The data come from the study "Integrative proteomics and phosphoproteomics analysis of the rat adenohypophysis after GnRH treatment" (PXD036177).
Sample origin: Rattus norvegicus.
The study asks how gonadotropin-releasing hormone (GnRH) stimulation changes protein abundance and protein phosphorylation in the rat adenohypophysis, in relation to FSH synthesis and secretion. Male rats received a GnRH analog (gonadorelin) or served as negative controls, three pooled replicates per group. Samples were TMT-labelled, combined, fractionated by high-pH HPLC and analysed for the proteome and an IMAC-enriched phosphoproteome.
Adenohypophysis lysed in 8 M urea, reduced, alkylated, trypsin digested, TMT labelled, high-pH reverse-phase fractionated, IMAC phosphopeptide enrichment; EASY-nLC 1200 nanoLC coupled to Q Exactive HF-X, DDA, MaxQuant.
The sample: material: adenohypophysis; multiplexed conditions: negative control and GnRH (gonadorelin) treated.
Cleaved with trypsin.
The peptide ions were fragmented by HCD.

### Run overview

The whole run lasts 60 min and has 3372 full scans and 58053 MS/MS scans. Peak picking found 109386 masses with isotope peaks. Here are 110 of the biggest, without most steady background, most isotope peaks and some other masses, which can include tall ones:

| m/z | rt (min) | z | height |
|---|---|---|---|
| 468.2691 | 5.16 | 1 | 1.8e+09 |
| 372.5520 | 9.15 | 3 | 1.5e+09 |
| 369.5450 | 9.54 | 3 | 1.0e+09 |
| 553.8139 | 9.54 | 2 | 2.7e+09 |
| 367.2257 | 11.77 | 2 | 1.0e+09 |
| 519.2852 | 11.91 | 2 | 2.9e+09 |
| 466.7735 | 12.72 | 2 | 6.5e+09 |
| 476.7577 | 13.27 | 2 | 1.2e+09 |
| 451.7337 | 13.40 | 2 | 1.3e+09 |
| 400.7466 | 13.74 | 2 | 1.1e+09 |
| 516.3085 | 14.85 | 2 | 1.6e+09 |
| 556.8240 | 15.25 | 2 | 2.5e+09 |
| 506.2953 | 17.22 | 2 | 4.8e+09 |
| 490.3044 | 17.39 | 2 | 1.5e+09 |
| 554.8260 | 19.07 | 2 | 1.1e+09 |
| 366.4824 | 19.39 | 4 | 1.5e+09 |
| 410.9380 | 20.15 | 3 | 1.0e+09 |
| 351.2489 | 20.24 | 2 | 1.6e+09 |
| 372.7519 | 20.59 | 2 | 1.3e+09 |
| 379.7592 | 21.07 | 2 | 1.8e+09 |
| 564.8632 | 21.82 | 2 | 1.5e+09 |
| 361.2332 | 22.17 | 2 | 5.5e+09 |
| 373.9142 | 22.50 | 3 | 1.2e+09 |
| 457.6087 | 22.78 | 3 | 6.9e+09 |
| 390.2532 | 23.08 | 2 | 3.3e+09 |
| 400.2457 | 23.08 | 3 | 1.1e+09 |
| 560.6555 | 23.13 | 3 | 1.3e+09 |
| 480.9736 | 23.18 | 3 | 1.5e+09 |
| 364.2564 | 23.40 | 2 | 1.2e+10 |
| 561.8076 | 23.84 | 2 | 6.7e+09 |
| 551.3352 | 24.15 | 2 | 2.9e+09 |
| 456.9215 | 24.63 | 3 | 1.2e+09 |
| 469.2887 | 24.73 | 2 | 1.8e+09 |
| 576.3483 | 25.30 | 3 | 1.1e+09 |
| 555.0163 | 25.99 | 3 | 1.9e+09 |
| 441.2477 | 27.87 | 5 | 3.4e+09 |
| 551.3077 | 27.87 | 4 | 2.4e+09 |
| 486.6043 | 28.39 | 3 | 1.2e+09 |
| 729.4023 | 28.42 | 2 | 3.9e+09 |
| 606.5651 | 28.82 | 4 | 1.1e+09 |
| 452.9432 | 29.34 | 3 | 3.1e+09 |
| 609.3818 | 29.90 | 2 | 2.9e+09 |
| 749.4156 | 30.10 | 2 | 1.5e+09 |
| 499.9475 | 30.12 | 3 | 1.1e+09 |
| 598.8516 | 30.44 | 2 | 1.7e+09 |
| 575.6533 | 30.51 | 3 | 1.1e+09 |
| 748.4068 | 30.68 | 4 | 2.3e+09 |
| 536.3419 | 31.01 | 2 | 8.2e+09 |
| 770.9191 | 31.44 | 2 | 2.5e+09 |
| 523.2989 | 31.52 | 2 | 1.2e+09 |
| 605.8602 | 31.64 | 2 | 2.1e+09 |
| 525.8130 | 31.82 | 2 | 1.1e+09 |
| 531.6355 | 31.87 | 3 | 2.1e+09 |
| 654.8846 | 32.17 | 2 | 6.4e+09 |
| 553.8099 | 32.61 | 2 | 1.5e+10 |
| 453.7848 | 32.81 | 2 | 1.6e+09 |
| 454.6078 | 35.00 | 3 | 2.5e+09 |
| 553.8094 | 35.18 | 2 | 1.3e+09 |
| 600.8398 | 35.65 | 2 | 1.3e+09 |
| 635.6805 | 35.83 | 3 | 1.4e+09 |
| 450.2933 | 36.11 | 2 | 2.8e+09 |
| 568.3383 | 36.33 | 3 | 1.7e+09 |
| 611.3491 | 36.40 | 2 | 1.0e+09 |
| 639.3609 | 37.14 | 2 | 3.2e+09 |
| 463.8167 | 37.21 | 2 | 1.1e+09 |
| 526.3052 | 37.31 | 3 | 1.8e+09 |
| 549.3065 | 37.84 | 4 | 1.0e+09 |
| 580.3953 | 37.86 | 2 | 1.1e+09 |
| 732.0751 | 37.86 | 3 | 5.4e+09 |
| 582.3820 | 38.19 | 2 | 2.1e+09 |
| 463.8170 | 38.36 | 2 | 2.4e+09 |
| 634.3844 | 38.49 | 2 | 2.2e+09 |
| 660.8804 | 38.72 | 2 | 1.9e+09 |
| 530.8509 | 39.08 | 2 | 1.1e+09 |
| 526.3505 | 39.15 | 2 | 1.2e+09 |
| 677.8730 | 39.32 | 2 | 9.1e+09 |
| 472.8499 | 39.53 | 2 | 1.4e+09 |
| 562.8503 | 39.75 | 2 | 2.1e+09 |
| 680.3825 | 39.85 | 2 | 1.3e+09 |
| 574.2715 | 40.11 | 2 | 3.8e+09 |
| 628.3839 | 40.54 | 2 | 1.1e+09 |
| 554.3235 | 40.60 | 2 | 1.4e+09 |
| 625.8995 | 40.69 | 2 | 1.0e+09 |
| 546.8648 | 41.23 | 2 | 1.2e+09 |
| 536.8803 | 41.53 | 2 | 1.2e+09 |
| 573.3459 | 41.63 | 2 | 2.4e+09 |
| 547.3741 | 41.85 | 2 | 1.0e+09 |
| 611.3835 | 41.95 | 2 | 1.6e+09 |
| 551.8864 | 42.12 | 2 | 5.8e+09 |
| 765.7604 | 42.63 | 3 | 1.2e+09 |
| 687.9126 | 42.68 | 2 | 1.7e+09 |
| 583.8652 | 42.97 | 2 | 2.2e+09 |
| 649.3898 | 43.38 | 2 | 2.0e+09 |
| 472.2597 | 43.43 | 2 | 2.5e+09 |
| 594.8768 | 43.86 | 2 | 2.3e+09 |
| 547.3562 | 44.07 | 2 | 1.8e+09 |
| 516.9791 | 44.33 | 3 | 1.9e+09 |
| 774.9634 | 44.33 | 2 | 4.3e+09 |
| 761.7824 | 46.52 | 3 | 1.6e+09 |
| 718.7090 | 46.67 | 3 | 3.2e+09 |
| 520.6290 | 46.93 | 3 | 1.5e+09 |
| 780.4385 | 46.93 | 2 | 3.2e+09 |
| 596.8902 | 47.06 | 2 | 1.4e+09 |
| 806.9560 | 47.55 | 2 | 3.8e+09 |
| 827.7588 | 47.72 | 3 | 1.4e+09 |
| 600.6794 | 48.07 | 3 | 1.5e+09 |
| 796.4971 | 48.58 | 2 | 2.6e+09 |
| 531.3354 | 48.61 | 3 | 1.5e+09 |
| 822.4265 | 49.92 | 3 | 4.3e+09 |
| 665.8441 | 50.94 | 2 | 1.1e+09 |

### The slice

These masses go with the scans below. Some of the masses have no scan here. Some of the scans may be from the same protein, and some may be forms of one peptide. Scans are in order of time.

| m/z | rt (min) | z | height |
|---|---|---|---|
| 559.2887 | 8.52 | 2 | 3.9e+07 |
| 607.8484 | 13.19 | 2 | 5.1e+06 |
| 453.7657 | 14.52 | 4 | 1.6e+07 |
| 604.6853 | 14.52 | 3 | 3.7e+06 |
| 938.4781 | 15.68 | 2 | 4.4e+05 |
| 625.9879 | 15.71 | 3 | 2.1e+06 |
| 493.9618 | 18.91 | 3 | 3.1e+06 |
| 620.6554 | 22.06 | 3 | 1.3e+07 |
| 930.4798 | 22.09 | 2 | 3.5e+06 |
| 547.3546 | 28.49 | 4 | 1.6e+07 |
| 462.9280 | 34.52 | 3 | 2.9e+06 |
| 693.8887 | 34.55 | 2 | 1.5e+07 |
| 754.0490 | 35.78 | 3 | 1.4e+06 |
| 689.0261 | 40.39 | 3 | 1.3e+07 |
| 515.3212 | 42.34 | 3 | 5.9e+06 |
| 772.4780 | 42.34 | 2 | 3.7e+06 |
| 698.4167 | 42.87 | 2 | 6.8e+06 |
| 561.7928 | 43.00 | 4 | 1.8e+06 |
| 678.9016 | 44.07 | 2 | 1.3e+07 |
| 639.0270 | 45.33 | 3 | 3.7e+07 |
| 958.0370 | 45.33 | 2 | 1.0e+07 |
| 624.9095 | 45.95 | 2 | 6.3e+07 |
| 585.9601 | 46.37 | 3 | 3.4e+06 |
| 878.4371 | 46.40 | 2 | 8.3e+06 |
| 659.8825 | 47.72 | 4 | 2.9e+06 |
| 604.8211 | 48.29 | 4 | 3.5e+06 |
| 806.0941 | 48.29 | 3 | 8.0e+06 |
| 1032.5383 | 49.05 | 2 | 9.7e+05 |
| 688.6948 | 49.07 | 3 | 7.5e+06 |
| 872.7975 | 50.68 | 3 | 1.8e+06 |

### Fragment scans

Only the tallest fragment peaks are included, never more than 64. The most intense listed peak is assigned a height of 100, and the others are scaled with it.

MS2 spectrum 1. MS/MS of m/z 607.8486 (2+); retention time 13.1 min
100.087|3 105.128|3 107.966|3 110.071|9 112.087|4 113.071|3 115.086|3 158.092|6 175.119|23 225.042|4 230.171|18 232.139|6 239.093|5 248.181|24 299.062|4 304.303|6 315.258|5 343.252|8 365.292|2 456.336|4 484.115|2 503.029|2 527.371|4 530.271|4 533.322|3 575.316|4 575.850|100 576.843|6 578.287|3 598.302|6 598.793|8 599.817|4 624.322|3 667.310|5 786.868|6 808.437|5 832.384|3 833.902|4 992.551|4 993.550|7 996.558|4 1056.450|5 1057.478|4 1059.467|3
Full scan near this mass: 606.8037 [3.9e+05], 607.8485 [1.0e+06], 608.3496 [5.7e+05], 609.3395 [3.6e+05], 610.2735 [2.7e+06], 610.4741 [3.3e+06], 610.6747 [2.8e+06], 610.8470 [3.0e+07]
Peak labels: -
Match: no reliable match

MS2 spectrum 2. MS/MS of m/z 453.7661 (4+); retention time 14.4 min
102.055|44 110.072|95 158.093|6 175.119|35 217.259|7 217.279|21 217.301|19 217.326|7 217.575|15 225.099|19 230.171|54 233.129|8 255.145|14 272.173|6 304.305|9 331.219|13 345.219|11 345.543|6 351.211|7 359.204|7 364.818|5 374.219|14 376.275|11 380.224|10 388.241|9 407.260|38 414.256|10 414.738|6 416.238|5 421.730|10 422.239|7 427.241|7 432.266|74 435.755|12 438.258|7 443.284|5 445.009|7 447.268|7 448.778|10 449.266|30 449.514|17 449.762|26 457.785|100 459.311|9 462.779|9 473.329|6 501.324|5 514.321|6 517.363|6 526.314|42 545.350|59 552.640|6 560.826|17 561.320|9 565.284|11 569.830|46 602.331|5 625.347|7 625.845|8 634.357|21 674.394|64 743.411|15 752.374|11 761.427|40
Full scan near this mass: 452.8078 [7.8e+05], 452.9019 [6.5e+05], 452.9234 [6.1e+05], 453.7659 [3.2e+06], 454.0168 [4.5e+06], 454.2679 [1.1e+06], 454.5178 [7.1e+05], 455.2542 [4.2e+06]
Peak labels:
175.119  y(1) +R
272.173  y(2) +P
359.204  y(3) +S
407.260  y(5)++ +K(+229.16)P
457.785  y(6)++ +T
526.314  y(7)++ +H
351.211  y(7)+++
569.830  y(8)++ +S
380.224  y(8)+++
634.357  y(9)++ +E
331.219  b(1) +(+229.16)-T
432.266  b(2) +T
545.350  b(3) +I
674.394  b(4) +E
761.427  b(5) +S
158.093  y(1)-NH3
255.145  y(2)-NH3
448.778  y(6)-H2O++
560.826  y(8)-H2O++
561.320  y(8)-NH3++
625.347  y(9)-H2O++
625.845  y(9)-NH3++
414.256  b(2)-H2O
743.411  b(5)-H2O
449.266  precursor-H2O++++
449.514  precursor-NH3++++
225.099  int SH
459.311  int TK(+229.16)
102.055  Imm-E
110.072  Imm-H
230.171  cleaved tag
449.762  precursor-NH3++++ isotope
Match: (+229.16)-TTIESHTK(+229.16)PSPR (high, 99%)
Source protein: Nucleoporin 214 (Nup214, D4ACK1)

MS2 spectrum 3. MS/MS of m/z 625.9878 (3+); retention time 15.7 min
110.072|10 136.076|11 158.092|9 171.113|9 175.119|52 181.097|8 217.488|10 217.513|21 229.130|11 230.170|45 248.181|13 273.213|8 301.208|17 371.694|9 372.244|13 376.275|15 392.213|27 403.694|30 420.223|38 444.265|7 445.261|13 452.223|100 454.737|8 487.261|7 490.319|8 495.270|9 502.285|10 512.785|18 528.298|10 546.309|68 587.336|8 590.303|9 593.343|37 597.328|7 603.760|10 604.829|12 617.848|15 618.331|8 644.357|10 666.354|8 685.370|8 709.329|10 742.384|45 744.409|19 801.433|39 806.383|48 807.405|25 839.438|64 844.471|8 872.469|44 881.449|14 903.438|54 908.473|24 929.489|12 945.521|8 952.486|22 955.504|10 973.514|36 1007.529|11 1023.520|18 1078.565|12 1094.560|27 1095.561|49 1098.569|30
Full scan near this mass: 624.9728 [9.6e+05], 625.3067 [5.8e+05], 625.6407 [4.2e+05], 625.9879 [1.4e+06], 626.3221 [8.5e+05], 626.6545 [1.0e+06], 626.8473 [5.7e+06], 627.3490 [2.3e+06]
Peak labels:
175.119  y(1) +R
709.329  y(7)
806.383  y(8) +P
403.694  y(8)++
903.438  y(9) +P
452.223  y(9)++
445.261  b(2) +(+229.16)-NT
546.309  b(3) +T
744.409  b(5) +PT
801.433  b(6) +G
872.469  b(7) +A
973.514  b(8) +T
158.092  y(1)-NH3
742.384  y(8)-CH4SO
371.694  y(8)-CH4SO++
839.438  y(9)-CH4SO
420.223  y(9)-CH4SO++
528.298  b(3)-H2O
955.504  b(8)-H2O
844.471  a(7)
945.521  a(8)
230.170  cleaved tag
Match: (+229.16)-NTTPTGATPPAGM(+15.99)ASTR (high, 99%)
Source protein: Microtubule-associated protein 4 (Map4, Q5M7W5)
Likely interfering peptide: (+229.16)-AASQGYTVAR, 2+, precursor 626.85. Ions: b(2) 372.244, b(4) 587.336, b(5) 644.357, y(6) 666.354, y(8) 881.449, b(7) 908.473, y(9) 952.486

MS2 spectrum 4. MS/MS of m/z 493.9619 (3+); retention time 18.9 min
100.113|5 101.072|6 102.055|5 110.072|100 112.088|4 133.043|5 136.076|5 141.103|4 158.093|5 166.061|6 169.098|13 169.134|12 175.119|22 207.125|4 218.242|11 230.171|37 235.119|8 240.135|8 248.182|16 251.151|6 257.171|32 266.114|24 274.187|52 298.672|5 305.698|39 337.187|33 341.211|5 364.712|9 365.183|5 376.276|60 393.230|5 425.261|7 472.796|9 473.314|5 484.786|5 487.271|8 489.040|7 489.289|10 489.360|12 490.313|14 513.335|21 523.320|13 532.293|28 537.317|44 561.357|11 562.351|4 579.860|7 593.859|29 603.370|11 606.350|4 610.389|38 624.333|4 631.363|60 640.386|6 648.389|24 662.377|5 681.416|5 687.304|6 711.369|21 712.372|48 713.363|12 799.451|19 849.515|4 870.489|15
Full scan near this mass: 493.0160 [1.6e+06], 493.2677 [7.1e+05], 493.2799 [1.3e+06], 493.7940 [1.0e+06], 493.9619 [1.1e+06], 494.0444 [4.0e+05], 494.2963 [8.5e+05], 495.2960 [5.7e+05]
Peak labels:
376.276  y(1) +K(+229.16)
513.335  y(2) +H
257.171  y(2)++
610.389  y(3) +P
305.698  y(3)++
849.515  y(6) +PAA
425.261  y(6)++
532.293  b(4)
631.363  b(5) +V
799.451  b(7) +PA
870.489  b(8) +A
603.370  a(5)
141.103  int PA-CO
169.098  int PA
207.125  int PH-CO
235.119  int PH
240.135  int PAA
337.187  int PAAP
110.072  Imm-H
230.171  cleaved tag
Match: (+229.16)-ASGSVPAAPHK(+229.16) (high, 99%)
Source protein: Microtubule-associated protein 4 (Map4, Q5M7W5)

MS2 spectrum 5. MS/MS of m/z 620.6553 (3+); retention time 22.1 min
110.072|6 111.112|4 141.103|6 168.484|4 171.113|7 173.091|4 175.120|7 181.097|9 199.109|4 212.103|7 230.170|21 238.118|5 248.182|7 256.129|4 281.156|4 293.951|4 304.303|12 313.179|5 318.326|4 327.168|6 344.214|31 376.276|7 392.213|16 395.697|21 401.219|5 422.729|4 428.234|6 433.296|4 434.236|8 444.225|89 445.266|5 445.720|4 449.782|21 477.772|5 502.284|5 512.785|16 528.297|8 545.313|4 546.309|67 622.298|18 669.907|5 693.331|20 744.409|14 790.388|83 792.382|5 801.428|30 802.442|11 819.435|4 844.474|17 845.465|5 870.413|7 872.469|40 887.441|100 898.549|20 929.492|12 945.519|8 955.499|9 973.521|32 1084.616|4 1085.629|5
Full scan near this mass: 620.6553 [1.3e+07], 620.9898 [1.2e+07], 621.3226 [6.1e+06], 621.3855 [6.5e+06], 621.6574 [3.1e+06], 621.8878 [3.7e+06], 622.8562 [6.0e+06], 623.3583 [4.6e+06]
Against scan 3, this peptide measures about 16.00 Da lighter. The peaks in common include that scan's b(2), b(3), b(5), b(6), b(7), b(8) and y(1). Moved by the same mass, divided by the ion's charge: scan 3's y(7) to 693.331, y(8) to 790.388, y(8)++ to 395.697, y(9) to 887.441, y(9)++ to 444.225.
Peak labels:
175.120  y(1) +R
434.236  y(4) +AST
622.298  y(6) +GM
693.331  y(7) +A
790.388  y(8) +P
395.697  y(8)++
887.441  y(9) +P
444.225  y(9)++
344.214  b(1) +(+229.16)-N
445.266  b(2) +T
546.309  b(3) +T
744.409  b(5) +PT
801.428  b(6) +G
872.469  b(7) +A
973.521  b(8) +T
870.413  y(9)-NH3
428.234  b(2)-NH3
528.297  b(3)-H2O
955.499  b(8)-H2O
844.474  a(7)
945.519  a(8)
171.113  int TP-CO
173.091  int AT
181.097  int TP-H2O
199.109  int TP
238.118  int PTG-H2O
256.129  int PTG
327.168  int PTGA
230.170  cleaved tag
Match: (+229.16)-NTTPTGATPPAGMASTR (high, 99%)
Source protein: Microtubule-associated protein 4 (Map4, Q5M7W5)

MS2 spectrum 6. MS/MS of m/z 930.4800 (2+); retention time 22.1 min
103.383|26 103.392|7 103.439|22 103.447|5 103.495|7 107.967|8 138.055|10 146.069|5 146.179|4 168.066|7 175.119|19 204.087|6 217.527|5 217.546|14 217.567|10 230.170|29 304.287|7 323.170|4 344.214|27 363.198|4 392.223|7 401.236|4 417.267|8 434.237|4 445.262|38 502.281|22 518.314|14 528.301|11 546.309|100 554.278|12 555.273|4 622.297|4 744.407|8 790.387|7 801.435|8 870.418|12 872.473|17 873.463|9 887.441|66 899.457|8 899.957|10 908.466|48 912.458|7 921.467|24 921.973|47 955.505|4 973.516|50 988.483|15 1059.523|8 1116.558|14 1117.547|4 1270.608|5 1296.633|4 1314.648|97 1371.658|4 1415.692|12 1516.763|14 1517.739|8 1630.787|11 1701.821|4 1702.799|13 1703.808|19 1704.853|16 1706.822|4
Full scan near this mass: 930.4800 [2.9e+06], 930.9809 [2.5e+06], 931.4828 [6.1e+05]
Same neutral mass as scan 5, in a different charge state and at about the same time. Shared peaks include scan 5's b(6), b(7), b(8), y(1), y(4), y(6), y(8) and y(9).
Peak labels:
175.119  y(1) +R
363.198  y(3) +ST
434.237  y(4) +A
622.297  y(6) +GM
790.387  y(8) +PA
887.441  y(9) +P
988.483  y(10) +T
1059.523  y(11) +A
1116.558  y(12) +G
1314.648  y(14) +PT
1415.692  y(15) +T
1516.763  y(16) +T
344.214  b(1) +(+229.16)-N
445.262  b(2) +T
546.309  b(3) +T
744.407  b(5) +PT
801.435  b(6) +G
872.473  b(7) +A
973.516  b(8) +T
870.418  y(9)-NH3
1296.633  y(14)-H2O
528.301  b(3)-H2O
955.505  b(8)-H2O
417.267  a(2)
518.314  a(3)
921.467  precursor-H2O++
921.973  precursor-NH3++
323.170  int PPAG
230.170  cleaved tag
Match: (+229.16)-NTTPTGATPPAGMASTR (high, 99%)
Source protein: Microtubule-associated protein 4 (Map4, Q5M7W5)

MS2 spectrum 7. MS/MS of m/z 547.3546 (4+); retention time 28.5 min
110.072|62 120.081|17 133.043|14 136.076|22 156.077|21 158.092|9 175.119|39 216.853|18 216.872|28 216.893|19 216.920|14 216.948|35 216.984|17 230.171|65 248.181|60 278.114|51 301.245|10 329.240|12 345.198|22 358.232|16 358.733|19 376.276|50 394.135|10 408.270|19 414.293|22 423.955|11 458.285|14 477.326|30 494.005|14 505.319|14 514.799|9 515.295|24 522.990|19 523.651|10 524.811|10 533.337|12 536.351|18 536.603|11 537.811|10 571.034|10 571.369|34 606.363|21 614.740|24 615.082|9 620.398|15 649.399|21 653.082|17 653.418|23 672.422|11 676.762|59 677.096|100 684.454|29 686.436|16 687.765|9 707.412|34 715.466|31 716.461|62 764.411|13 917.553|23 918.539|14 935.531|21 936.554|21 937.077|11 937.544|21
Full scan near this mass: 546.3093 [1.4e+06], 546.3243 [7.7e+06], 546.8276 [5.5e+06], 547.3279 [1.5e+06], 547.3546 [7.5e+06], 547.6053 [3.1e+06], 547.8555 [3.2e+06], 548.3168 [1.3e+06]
Peak labels:
376.276  y(1) +K(+229.16)
477.326  y(2) +T
606.363  y(3) +E
707.412  y(4) +T
917.553  y(6) +PI
686.436  y(8)++ +PK(+229.16)
614.740  y(10)+++ +LK(+229.16)
345.198  b(1) +(+229.16)-D
458.285  b(2) +L
408.270  b(3)++ +K(+229.16)
423.955  b(5)+++ +PK(+229.16)
494.005  b(7)+++ +PI
230.171  cleaved tag
Match: (+229.16)-DLK(+229.16)PK(+229.16)PITETK(+229.16) (high, 99%)
Source protein: Microtubule-associated protein 4 (Map4, Q5M7W5)

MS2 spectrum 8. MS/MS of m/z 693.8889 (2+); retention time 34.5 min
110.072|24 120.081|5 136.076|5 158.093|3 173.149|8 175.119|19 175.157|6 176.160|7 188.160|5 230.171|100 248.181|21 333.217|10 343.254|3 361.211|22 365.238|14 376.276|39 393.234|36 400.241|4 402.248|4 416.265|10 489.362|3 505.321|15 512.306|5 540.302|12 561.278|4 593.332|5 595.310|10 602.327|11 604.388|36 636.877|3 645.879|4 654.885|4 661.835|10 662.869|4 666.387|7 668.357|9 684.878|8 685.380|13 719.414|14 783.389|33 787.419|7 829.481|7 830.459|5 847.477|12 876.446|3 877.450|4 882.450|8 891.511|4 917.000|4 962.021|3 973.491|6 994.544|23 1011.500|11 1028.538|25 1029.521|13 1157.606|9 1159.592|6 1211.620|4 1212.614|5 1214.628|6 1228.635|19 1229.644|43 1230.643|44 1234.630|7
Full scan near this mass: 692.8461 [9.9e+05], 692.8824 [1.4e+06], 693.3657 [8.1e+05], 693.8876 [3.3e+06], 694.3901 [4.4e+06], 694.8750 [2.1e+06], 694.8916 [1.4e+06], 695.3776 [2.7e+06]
Peak labels:
376.276  y(1) +K(+229.16)
505.321  y(2) +E
604.388  y(3) +V
719.414  y(4) +D
847.477  y(5) +Q
994.544  y(6) +F
393.234  b(1) +(+229.16)-Y
540.302  b(2) +F
668.357  b(3) +Q
783.389  b(4) +D
882.450  b(5) +V
1011.500  b(6) +E
365.238  a(1)
512.306  a(2)
684.878  precursor-H2O++
685.380  precursor-NH3++
120.081  Imm-F
136.076  Imm-Y
230.171  cleaved tag
Match: (+229.16)-YFQDVEK(+229.16) (high, 99%)
Source protein: Trafficking protein particle complex subunit 12 (Trappc12, D3ZE49)
Likely interfering peptide: (+229.16)-MPITDADQIR, 2+, precursor 694.88. Ions: y(1) 175.119, y(3) 416.265, y(5) 602.327, b(5) 787.419, b(7) 973.491, y(9) 1028.538, b(9) 1214.628

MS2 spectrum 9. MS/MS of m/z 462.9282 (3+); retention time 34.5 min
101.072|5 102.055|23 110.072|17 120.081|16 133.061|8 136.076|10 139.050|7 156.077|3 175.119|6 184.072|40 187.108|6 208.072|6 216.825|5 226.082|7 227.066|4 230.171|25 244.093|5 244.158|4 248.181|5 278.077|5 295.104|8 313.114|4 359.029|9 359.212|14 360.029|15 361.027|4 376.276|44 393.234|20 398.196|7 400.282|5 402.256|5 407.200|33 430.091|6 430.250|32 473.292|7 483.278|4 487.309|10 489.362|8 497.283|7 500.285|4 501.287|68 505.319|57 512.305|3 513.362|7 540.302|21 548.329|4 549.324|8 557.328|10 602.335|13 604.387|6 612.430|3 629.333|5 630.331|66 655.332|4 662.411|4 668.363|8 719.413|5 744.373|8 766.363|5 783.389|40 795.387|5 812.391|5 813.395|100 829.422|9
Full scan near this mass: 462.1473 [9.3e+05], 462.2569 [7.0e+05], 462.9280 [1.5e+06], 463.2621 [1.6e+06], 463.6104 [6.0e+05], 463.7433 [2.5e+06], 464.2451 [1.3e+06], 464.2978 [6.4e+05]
Same neutral mass as scan 8, at another charge and at about the same time. Shared peaks include scan 8's b(1), b(2), b(3), b(4), y(1), y(2), y(3) and y(4).
Peak labels:
376.276  y(1) +K(+229.16)
505.319  y(2) +E
604.387  y(3) +V
719.413  y(4) +D
393.234  b(1) +(+229.16)-Y
540.302  b(2) +F
668.363  b(3) +Q
783.389  b(4) +D
487.309  y(2)-H2O
244.158  y(2)-H2O++
766.363  b(4)-NH3
512.305  a(2)
101.072  Imm-Q
102.055  Imm-E
120.081  Imm-F
136.076  Imm-Y
230.171  cleaved tag
Match: (+229.16)-YFQDVEK(+229.16) (high, 99%)
Source protein: Trafficking protein particle complex subunit 12 (Trappc12, D3ZE49)

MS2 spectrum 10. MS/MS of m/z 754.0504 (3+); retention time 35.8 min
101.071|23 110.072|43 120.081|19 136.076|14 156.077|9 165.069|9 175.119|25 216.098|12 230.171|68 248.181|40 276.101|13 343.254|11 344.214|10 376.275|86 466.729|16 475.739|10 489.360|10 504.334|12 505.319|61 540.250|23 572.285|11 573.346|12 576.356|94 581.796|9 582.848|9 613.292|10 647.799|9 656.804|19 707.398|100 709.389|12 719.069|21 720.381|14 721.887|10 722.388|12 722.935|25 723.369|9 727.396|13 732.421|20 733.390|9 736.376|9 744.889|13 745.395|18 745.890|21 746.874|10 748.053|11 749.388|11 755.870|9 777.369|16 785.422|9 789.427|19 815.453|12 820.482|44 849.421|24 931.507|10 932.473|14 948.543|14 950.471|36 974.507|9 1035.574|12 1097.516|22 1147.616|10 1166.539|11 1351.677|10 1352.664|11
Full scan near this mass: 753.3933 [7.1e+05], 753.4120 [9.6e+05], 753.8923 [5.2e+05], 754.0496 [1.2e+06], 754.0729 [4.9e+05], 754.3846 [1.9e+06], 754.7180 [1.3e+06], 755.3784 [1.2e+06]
Peak labels:
376.275  y(1) +K(+229.16)
505.319  y(2) +E
576.356  y(3) +A
707.398  y(4) +M
820.482  y(5) +L
948.543  y(6) +Q
1035.574  y(7) +S
343.254  b(1) +(+229.16)-L
573.346  b(3) +TE
720.381  b(4) +M(+15.99)
849.421  b(5) +E
950.471  b(6) +T
1097.516  b(7) +M(+15.99)
931.507  y(6)-NH3
785.422  b(5)-CH4SO
216.098  int QS
276.101  int M(+15.99)Q
101.071  Imm-Q
230.171  cleaved tag
Match: (+229.16)-LTEM(+15.99)ETM(+15.99)QSQLMAEK(+229.16) (high, 99%)
Source protein: Myosin-9 (Myh9, Q62812)

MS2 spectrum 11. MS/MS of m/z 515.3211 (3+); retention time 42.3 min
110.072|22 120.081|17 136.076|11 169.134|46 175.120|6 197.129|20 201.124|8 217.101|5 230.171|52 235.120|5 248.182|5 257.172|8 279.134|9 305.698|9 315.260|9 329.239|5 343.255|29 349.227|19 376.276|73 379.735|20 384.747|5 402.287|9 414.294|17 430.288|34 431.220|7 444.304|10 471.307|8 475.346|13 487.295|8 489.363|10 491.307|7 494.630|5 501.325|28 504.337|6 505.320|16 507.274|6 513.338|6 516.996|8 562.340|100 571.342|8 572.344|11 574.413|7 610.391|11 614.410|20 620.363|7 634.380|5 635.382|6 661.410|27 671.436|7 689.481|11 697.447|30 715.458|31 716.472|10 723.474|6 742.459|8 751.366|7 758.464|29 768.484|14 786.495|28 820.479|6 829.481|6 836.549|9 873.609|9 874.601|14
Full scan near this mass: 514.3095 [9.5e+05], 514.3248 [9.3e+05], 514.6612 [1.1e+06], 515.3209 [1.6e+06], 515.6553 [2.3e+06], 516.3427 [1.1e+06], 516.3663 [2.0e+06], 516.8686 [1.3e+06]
Peak labels:
376.276  y(1) +K(+229.16)
505.320  y(2) +E
562.340  y(3) +G
661.410  y(4) +V
758.464  y(5) +P
379.735  y(5)++
343.255  b(1) +(+229.16)-L
414.294  b(2) +A
501.325  b(3) +S
614.410  b(4) +L
715.458  b(5) +T
786.495  b(6) +A
697.447  b(5)-H2O
768.484  b(6)-H2O
315.260  a(1)
169.134  int PV-CO
197.129  int PV
201.124  int SL
230.171  cleaved tag
Match: (+229.16)-LASLTAPVGEK(+229.16) (high, 99%)
Source protein: Trafficking protein particle complex subunit 12 (Trappc12, D3ZE49)
Likely interfering peptide: (+229.16)-NYLLSLPHK(+229.16), 3+, precursor 514.99. Ions: b(2) 507.274, y(2) 513.338, y(3) 610.391, b(3) 620.363, y(4) 723.474, b(5) 820.479

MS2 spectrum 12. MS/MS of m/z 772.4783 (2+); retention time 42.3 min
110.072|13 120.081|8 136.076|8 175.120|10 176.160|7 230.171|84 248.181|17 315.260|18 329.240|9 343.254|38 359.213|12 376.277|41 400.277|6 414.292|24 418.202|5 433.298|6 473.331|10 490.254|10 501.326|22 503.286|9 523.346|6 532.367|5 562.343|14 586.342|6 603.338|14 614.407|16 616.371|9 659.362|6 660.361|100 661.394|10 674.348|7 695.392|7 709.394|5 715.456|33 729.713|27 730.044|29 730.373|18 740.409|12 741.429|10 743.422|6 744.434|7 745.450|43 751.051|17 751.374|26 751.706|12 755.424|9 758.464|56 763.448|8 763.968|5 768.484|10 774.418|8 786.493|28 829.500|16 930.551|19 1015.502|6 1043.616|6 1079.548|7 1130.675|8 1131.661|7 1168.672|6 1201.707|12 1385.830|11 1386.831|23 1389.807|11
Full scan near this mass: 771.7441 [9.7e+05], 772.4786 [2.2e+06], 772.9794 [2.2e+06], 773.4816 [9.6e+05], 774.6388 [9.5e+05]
Same neutral mass as scan 11, in a different charge state and at about the same time. Recurring here: scan 11's b(2), b(3), b(4), b(5), b(6), y(1), y(3) and y(5).
Peak labels:
376.277  y(1) +K(+229.16)
562.343  y(3) +GE
758.464  y(5) +PV
829.500  y(6) +A
930.551  y(7) +T
1043.616  y(8) +L
1130.675  y(9) +S
1201.707  y(10) +A
343.254  b(1) +(+229.16)-L
414.292  b(2) +A
501.326  b(3) +S
614.407  b(4) +L
715.456  b(5) +T
786.493  b(6) +A
1168.672  b(10)
741.429  y(5)-NH3
768.484  b(6)-H2O
315.260  a(1)
473.331  a(3)
763.968  precursor-NH3++
230.171  cleaved tag
Match: (+229.16)-LASLTAPVGEK(+229.16) (high, 99%)
Source protein: Trafficking protein particle complex subunit 12 (Trappc12, D3ZE49)

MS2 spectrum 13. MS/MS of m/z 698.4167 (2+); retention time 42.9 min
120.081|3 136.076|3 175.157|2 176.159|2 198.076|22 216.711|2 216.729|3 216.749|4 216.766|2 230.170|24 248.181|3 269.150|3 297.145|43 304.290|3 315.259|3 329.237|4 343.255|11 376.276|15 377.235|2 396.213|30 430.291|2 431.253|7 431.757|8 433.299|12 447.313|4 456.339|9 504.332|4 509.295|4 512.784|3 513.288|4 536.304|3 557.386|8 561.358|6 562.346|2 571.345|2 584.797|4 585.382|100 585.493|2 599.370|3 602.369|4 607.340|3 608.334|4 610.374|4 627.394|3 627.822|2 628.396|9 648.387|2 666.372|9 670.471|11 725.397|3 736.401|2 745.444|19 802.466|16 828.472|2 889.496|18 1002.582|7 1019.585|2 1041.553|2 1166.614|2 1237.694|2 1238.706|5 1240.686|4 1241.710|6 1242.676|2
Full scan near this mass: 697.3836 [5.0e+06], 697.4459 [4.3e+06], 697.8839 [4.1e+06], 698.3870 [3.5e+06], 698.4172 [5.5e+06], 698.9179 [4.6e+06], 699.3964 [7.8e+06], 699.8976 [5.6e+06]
Peak labels:
376.276  y(1) +K(+229.16)
433.299  y(2) +G
562.346  y(3) +E
1019.585  y(8)
377.235  b(1) +(+229.16)-F
608.334  b(4) +SGS
1002.582  y(8)-NH3
120.081  Imm-F
230.170  cleaved tag
Match: (+229.16)-FSGSLLEGK(+229.16) (fairly high, 90%)
Source protein: Productively rearranged V-lambda-1 (A2NB72)

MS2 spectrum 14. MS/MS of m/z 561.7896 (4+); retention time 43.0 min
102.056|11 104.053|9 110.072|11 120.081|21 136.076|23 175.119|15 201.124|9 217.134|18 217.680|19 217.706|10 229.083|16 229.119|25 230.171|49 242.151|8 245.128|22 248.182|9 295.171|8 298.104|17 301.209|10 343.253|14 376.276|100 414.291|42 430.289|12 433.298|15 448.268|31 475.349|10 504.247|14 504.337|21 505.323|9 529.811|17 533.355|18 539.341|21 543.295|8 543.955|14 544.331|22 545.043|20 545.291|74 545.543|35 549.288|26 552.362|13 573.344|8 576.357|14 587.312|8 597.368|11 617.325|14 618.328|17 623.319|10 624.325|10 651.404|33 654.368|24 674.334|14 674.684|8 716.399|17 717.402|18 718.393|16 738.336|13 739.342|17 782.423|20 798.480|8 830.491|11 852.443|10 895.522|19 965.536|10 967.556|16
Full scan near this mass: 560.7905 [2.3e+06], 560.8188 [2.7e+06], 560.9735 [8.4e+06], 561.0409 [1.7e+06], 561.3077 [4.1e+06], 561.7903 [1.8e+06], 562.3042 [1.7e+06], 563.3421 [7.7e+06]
Peak labels:
376.276  y(1) +K(+229.16)
505.323  y(2) +E
576.357  y(3) +A
343.253  b(1) +(+229.16)-L
573.344  b(3) +TE
102.056  Imm-E
104.053  Imm-M
230.171  cleaved tag
Match: (+229.16)-LTEMETMQSQLM(+15.99)AEK(+229.16) (low, 40%); alternatively (+229.16)-LTEM(+15.99)ETMQSQLMAEK(+229.16) (very low, 30%); alternatively (+229.16)-LTEMETM(+15.99)QSQLMAEK(+229.16) (very low, 20%)
Source protein: Myosin-9 (Myh9, Q62812)

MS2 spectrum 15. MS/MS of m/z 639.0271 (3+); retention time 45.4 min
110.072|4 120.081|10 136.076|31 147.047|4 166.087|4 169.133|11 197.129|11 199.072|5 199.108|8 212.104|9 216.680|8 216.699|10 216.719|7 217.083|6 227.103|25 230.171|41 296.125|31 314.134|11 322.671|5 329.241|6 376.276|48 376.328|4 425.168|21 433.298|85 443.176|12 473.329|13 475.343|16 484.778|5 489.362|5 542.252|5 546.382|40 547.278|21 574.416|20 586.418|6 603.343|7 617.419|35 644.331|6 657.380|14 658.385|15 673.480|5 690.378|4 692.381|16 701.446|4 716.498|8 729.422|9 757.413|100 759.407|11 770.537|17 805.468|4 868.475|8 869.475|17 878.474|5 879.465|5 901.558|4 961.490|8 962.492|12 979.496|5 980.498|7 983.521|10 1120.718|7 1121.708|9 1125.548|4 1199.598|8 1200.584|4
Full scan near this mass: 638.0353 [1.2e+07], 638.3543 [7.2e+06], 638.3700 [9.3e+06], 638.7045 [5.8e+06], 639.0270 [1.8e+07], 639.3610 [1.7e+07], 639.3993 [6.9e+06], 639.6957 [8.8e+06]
Peak labels:
376.276  y(1) +K(+229.16)
433.298  y(2) +G
546.382  y(3) +L
617.419  y(4) +A
716.498  y(5) +V
547.278  b(3) +(+229.16)-DMA
644.331  b(4) +P
757.413  b(5) +L
983.521  b(7) +PE
1199.598  b(9) +SE
729.422  a(5)
296.125  int PES-H2O
314.134  int PES
443.176  int PESE
542.252  int PESEV
230.171  cleaved tag
Match: (+229.16)-DMAPLPESEVALGK(+229.16) (high, 99%)
Source protein: Microtubule-associated protein 4 (Map4, Q5M7W5)

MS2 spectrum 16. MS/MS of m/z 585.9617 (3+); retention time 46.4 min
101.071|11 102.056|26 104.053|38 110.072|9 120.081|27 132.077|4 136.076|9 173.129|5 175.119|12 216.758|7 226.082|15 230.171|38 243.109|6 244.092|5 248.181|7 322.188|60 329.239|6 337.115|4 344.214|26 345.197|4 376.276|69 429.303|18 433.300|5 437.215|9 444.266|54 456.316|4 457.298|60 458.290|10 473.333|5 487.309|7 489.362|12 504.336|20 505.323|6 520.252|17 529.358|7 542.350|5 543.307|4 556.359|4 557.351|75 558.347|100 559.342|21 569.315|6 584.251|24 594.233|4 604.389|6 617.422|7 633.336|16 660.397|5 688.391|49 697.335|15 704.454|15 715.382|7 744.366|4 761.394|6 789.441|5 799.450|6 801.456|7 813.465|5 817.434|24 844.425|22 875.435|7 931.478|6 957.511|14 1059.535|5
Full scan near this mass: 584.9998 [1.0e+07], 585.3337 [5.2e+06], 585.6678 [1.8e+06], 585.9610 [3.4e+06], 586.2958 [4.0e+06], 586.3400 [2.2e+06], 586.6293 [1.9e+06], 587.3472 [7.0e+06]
Peak labels:
175.119  y(1) +R
322.188  y(2) +F
437.215  y(3) +D
584.251  y(4) +M(+15.99)
697.335  y(5) +I
329.239  b(1) +(+229.16)-V
444.266  b(2) +D
557.351  b(3) +I
688.391  b(4) +M
817.434  b(5) +E
931.478  b(6) +N
1059.535  b(7) +Q
520.252  y(4)-CH4SO
633.336  y(5)-CH4SO
761.394  y(6)-CH4SO
875.435  y(7)-CH4SO
529.358  a(3)
660.397  a(4)
789.441  a(5)
101.071  Imm-Q
102.056  Imm-E
104.053  Imm-M
120.081  Imm-F
230.171  cleaved tag
Match: (+229.16)-VDIMENQIM(+15.99)DFR (high, 99%)
Source protein: Glutathione S-transferase Mu 5 (Gstm5, Q9Z1B2)

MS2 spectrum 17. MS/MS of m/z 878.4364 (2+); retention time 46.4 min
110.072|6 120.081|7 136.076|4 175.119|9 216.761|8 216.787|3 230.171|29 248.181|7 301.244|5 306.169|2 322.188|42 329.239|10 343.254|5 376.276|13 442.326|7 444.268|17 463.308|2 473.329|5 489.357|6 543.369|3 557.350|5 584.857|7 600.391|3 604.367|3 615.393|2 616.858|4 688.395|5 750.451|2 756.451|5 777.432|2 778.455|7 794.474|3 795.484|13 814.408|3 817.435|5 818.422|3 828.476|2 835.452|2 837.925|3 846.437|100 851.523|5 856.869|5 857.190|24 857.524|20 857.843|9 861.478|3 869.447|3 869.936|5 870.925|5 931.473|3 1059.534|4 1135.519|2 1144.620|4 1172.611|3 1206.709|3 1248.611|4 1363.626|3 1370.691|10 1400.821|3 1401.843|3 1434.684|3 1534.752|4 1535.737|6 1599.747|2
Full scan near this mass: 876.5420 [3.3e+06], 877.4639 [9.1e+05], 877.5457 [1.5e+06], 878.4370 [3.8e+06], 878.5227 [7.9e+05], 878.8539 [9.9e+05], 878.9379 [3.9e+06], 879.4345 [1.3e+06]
The same neutral mass as scan 16, at another charge and at about the same time. Shared peaks include that scan's b(2), b(3), b(4), b(5), b(6), b(7), y(1) and y(2).
Peak labels:
175.119  y(1) +R
322.188  y(2) +F
329.239  b(1) +(+229.16)-V
444.268  b(2) +D
557.350  b(3) +I
688.395  b(4) +M
817.435  b(5) +E
931.473  b(6) +N
1059.534  b(7) +Q
1172.611  b(8) +I
1434.684  b(10) +M(+15.99)D
1135.519  y(9)-CH4SO
1248.611  y(10)-CH4SO
1363.626  y(11)-CH4SO
1370.691  b(10)-CH4SO
301.244  a(1)
1144.620  a(8)
846.437  precursor-CH4SO++
120.081  Imm-F
230.171  cleaved tag
Match: (+229.16)-VDIMENQIM(+15.99)DFR (high, 99%)
Source protein: Glutathione S-transferase Mu 5 (Gstm5, Q9Z1B2)

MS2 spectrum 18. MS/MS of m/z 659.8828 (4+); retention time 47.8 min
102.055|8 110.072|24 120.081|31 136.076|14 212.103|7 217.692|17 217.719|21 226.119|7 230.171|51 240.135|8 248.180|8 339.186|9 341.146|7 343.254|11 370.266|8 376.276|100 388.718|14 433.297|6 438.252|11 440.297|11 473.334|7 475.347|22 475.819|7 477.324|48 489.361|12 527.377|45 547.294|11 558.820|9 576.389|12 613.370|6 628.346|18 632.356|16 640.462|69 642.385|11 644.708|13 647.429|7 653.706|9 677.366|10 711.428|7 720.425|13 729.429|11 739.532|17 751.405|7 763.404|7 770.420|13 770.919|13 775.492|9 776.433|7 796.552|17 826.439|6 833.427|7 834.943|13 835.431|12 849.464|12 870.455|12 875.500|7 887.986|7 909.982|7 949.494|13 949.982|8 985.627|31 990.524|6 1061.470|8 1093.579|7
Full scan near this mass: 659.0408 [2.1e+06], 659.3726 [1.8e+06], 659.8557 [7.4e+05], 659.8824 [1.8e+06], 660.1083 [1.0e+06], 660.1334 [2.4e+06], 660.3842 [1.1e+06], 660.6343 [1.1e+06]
Peak labels:
376.276  y(1) +K(+229.16)
477.324  y(2) +T
576.389  y(3) +V
647.429  y(4) +A
775.492  y(6) +GA
985.627  y(8) +PL
770.420  y(13)++
834.943  y(14)++ +E
870.455  y(15)++ +A
949.494  y(17)++ +GT
343.254  b(1) +(+229.16)-I
527.377  b(3) +LA
640.462  b(4) +I
739.532  b(5) +V
796.552  b(6) +G
826.439  b(14)++
990.524  y(18)-NH3++
102.055  Imm-E
110.072  Imm-H
230.171  cleaved tag
770.919  y(13)++ isotope
Match: (+229.16)-ILAIVGTAESNSEHPLGAAVTK(+229.16) (high, 99%)
Source protein: Copper-transporting ATPase 1 (Atp7a, P70705)

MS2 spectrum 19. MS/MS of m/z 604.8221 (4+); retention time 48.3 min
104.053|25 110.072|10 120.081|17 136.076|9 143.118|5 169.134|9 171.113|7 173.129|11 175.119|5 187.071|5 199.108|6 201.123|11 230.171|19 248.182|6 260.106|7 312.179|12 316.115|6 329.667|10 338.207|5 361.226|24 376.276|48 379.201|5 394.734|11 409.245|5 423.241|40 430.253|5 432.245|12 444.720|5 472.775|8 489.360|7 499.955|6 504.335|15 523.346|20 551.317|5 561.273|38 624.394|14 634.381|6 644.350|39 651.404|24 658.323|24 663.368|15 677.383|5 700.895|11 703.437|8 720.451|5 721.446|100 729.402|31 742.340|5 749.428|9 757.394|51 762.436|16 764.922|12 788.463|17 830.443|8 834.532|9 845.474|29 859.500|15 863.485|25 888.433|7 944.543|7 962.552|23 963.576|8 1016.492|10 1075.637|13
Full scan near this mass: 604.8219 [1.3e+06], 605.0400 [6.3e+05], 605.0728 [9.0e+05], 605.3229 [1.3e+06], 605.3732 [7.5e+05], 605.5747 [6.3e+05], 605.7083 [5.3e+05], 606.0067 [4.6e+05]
Peak labels:
376.276  y(1) +K(+229.16)
504.335  y(2) +Q
651.404  y(3) +F
788.463  y(4) +H
394.734  y(4)++
859.500  y(5) +A
430.253  y(5)++
551.317  y(7)++ +EI
644.350  y(9)++ +GE
700.895  y(10)++ +I
729.402  y(11)++ +G
764.922  y(12)++ +A
830.443  y(13)++ +M
561.273  b(3) +(+229.16)-ESD
658.323  b(4) +P
757.394  b(5) +V
888.433  b(6) +M
1016.492  b(8) +AG
634.381  y(3)-NH3
143.118  int GI-CO
171.113  int GI
187.071  int GE
260.106  int MAG
316.115  int GEE
104.053  Imm-M
110.072  Imm-H
120.081  Imm-F
230.171  cleaved tag
Match: (+229.16)-ESDPVMAGIGEEIAHFQK(+229.16) (high, 99%)
Source protein: Nucleoporin 214 (Nup214, D4ACK1)

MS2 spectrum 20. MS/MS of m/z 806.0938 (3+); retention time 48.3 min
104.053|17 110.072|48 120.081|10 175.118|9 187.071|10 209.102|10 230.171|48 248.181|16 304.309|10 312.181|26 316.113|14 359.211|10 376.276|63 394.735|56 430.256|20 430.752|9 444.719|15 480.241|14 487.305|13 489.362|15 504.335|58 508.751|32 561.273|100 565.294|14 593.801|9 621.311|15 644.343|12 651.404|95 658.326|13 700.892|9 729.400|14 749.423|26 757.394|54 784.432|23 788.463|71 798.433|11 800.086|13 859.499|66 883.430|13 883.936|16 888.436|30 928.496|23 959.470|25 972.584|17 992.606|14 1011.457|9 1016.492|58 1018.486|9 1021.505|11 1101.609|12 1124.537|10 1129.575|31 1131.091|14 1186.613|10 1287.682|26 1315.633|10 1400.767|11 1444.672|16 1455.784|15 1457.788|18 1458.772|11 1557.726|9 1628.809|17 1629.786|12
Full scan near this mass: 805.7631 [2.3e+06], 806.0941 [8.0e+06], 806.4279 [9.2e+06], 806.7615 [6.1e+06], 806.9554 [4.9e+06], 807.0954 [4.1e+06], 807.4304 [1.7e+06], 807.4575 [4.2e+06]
Same neutral mass as scan 19, at another charge and at about the same time. The peaks in common include scan 19's y(3), y(4), y(4)++, y(5), y(5)++, y(9)++, y(10)++ and y(11)++.
Peak labels:
376.276  y(1) +K(+229.16)
504.335  y(2) +Q
651.404  y(3) +F
788.463  y(4) +H
394.735  y(4)++
859.499  y(5) +A
430.256  y(5)++
972.584  y(6) +I
1101.609  y(7) +E
1287.682  y(9) +GE
644.343  y(9)++
1400.767  y(10) +I
700.892  y(10)++
1457.788  y(11) +G
729.400  y(11)++
928.496  y(15)++
359.211  b(1) +(+229.16)-E
561.273  b(3) +SD
658.326  b(4) +P
757.394  b(5) +V
888.436  b(6) +M
959.470  b(7) +A
1016.492  b(8) +G
1129.575  b(9) +I
1186.613  b(10) +G
1315.633  b(11) +E
1444.672  b(12) +E
1628.809  b(14) +IA
883.430  b(15)++ +H
487.305  y(2)-NH3
800.086  precursor-H2O+++
187.071  int GE
209.102  int AH
316.113  int GEE
104.053  Imm-M
110.072  Imm-H
120.081  Imm-F
230.171  cleaved tag
883.936  b(15)++ isotope
Match: (+229.16)-ESDPVMAGIGEEIAHFQK(+229.16) (high, 99%)
Source protein: Nucleoporin 214 (Nup214, D4ACK1)

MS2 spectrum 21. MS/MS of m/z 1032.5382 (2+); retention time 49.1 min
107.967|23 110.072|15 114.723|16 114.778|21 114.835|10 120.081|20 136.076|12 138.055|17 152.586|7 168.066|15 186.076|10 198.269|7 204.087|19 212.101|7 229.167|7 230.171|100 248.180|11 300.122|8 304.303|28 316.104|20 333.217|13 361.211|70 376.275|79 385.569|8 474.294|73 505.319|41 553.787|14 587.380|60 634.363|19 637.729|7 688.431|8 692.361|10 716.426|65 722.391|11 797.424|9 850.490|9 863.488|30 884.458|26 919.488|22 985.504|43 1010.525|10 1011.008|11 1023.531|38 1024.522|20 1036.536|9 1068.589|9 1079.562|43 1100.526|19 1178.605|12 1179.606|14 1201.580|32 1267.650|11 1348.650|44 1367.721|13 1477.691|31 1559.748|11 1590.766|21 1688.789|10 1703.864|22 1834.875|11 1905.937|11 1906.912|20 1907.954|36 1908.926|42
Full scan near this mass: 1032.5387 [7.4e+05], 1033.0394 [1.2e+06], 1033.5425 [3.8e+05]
Peak labels:
376.275  y(1) +K(+229.16)
505.319  y(2) +E
634.363  y(3) +E
797.424  y(4) +Y
884.458  y(5) +S
985.504  y(6) +T
1100.526  y(7) +D
1201.580  y(8) +T
1348.650  y(9) +F
1477.691  y(10) +E
1590.766  y(11) +L
1703.864  y(12) +L
361.211  b(1) +(+229.16)-M
474.294  b(2) +L
587.380  b(3) +L
716.426  b(4) +E
863.488  b(5) +F
1079.562  b(7) +TD
1267.650  b(9) +TS
1559.748  b(11) +YE
1688.789  b(12) +E
333.217  a(1)
688.431  a(4)
1023.531  precursor-H2O++
120.081  Imm-F
136.076  Imm-Y
230.171  cleaved tag
Match: (+229.16)-MLLEFTDTSYEEK(+229.16) (high, 99%)
Source protein: Glutathione S-transferase Mu 5 (Gstm5, Q9Z1B2)

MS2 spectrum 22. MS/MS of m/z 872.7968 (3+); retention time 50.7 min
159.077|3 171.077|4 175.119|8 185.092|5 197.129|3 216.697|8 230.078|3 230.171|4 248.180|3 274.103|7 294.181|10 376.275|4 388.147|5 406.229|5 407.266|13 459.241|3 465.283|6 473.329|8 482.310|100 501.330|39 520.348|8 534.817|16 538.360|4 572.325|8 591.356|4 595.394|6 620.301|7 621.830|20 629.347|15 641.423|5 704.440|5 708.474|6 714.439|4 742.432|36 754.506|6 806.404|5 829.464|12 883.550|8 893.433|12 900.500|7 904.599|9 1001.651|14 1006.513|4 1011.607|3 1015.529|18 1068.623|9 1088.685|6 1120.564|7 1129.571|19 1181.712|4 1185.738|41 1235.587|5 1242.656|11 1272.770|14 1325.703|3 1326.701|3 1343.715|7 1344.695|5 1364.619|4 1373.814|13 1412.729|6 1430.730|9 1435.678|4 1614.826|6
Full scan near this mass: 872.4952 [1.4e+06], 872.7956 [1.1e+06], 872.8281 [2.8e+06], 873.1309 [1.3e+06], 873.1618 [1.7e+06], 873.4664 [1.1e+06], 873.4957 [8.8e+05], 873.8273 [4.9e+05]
Peak labels:
175.119  y(1) +R
620.301  y(5)
806.404  y(7) +SV
893.433  y(8) +S
1006.513  y(9) +L
1120.564  y(11) +GG
1235.587  y(12) +D
1364.619  y(13) +E
1435.678  y(14) +A
641.423  b(4)
754.506  b(5) +L
883.550  b(6) +E
1011.607  b(7) +Q
1068.623  b(8) +G
1181.712  b(9) +L
230.171  cleaved tag
Match: (+229.16)-ILANLEQGLAEDGGLSSVTQESR (fairly high, 90%)
Source protein: Trafficking protein particle complex subunit 12 (Trappc12, D3ZE49)
Likely interfering peptide: (+229.16)-DNLGISADNLTSPSPPVLIPPLR, 3+, precursor 872.49. Ions: b(2) 459.241, y(4) 482.310, b(3) 572.325, y(5) 595.394, b(4) 629.347, y(6) 708.474, b(5) 742.432, b(6) 829.464, b(7) 900.500, y(8) 904.599, y(9) 1001.651, b(8) 1015.529, y(10) 1088.685, b(9) 1129.571, y(11) 1185.738, b(10) 1242.656, y(12) 1272.770, y(13) 1373.814, b(12) 1430.730, b(14) 1614.826

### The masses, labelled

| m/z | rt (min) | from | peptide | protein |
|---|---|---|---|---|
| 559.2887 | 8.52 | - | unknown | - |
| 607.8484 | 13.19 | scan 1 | unknown | - |
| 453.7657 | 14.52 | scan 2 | (+229.16)-TTIESHTK(+229.16)PSPR | Nup214 |
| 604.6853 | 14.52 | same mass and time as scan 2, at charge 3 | (+229.16)-TTIESHTK(+229.16)PSPR | Nup214 |
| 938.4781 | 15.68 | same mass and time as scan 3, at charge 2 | (+229.16)-NTTPTGATPPAGM(+15.99)ASTR | Map4 |
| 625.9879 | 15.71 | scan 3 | (+229.16)-NTTPTGATPPAGM(+15.99)ASTR | Map4 |
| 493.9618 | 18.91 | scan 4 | (+229.16)-ASGSVPAAPHK(+229.16) | Map4 |
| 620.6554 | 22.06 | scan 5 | (+229.16)-NTTPTGATPPAGMASTR | Map4 |
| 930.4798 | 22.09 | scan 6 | (+229.16)-NTTPTGATPPAGMASTR | Map4 |
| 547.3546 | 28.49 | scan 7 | (+229.16)-DLK(+229.16)PK(+229.16)PITETK(+229.16) | Map4 |
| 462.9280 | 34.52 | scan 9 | (+229.16)-YFQDVEK(+229.16) | Trappc12 |
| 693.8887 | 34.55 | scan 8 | (+229.16)-YFQDVEK(+229.16) | Trappc12 |
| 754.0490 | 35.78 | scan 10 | (+229.16)-LTEM(+15.99)ETM(+15.99)QSQLMAEK(+229.16) | Myh9 |
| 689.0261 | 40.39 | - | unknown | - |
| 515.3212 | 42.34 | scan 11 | (+229.16)-LASLTAPVGEK(+229.16) | Trappc12 |
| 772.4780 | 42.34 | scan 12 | (+229.16)-LASLTAPVGEK(+229.16) | Trappc12 |
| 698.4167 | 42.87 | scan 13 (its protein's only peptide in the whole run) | (+229.16)-FSGSLLEGK(+229.16) | Productively rearranged V-lambda-1 (A2NB72) (rests on one peptide) |
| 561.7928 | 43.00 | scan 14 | (+229.16)-LTEMETMQSQLM(+15.99)AEK(+229.16) (site uncertain) | Myh9 |
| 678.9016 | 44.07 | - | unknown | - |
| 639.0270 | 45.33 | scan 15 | (+229.16)-DMAPLPESEVALGK(+229.16) | Map4 |
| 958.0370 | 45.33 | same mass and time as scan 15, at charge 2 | (+229.16)-DMAPLPESEVALGK(+229.16) | Map4 |
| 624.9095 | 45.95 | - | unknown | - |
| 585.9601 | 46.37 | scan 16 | (+229.16)-VDIMENQIM(+15.99)DFR | Gstm5 |
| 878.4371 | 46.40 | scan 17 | (+229.16)-VDIMENQIM(+15.99)DFR | Gstm5 |
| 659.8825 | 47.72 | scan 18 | (+229.16)-ILAIVGTAESNSEHPLGAAVTK(+229.16) | Atp7a |
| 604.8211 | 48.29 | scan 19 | (+229.16)-ESDPVMAGIGEEIAHFQK(+229.16) | Nup214 |
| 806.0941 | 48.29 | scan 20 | (+229.16)-ESDPVMAGIGEEIAHFQK(+229.16) | Nup214 |
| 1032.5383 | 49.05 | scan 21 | (+229.16)-MLLEFTDTSYEEK(+229.16) | Gstm5 |
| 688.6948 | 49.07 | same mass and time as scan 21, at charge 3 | (+229.16)-MLLEFTDTSYEEK(+229.16) | Gstm5 |
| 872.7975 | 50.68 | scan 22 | (+229.16)-ILANLEQGLAEDGGLSSVTQESR | Trappc12 |

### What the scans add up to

- Scans 2, 19 and 20: 2 peptides of Nucleoporin 214 (Nup214, D4ACK1). These scans cover residues 694-711 and 915-926 of its 2143 residues.
- Scans 3, 4, 5, 6, 7 and 15: 4 peptides of Microtubule-associated protein 4 (Map4, Q5M7W5). These scans cover residues 476-489, 716-726, 744-754 and 846-862 of its 1057 residues.
- Scans 8, 9, 11, 12 and 22: 3 peptides of Trafficking protein particle complex subunit 12 (Trappc12, D3ZE49). These scans cover residues 298-308, 573-595 and 665-671 of its 798 residues.
- Scans 16, 17 and 21: 2 peptides of Glutathione S-transferase Mu 5 (Gstm5, Q9Z1B2). These scans cover residues 23-35 and 101-112 of its 225 residues.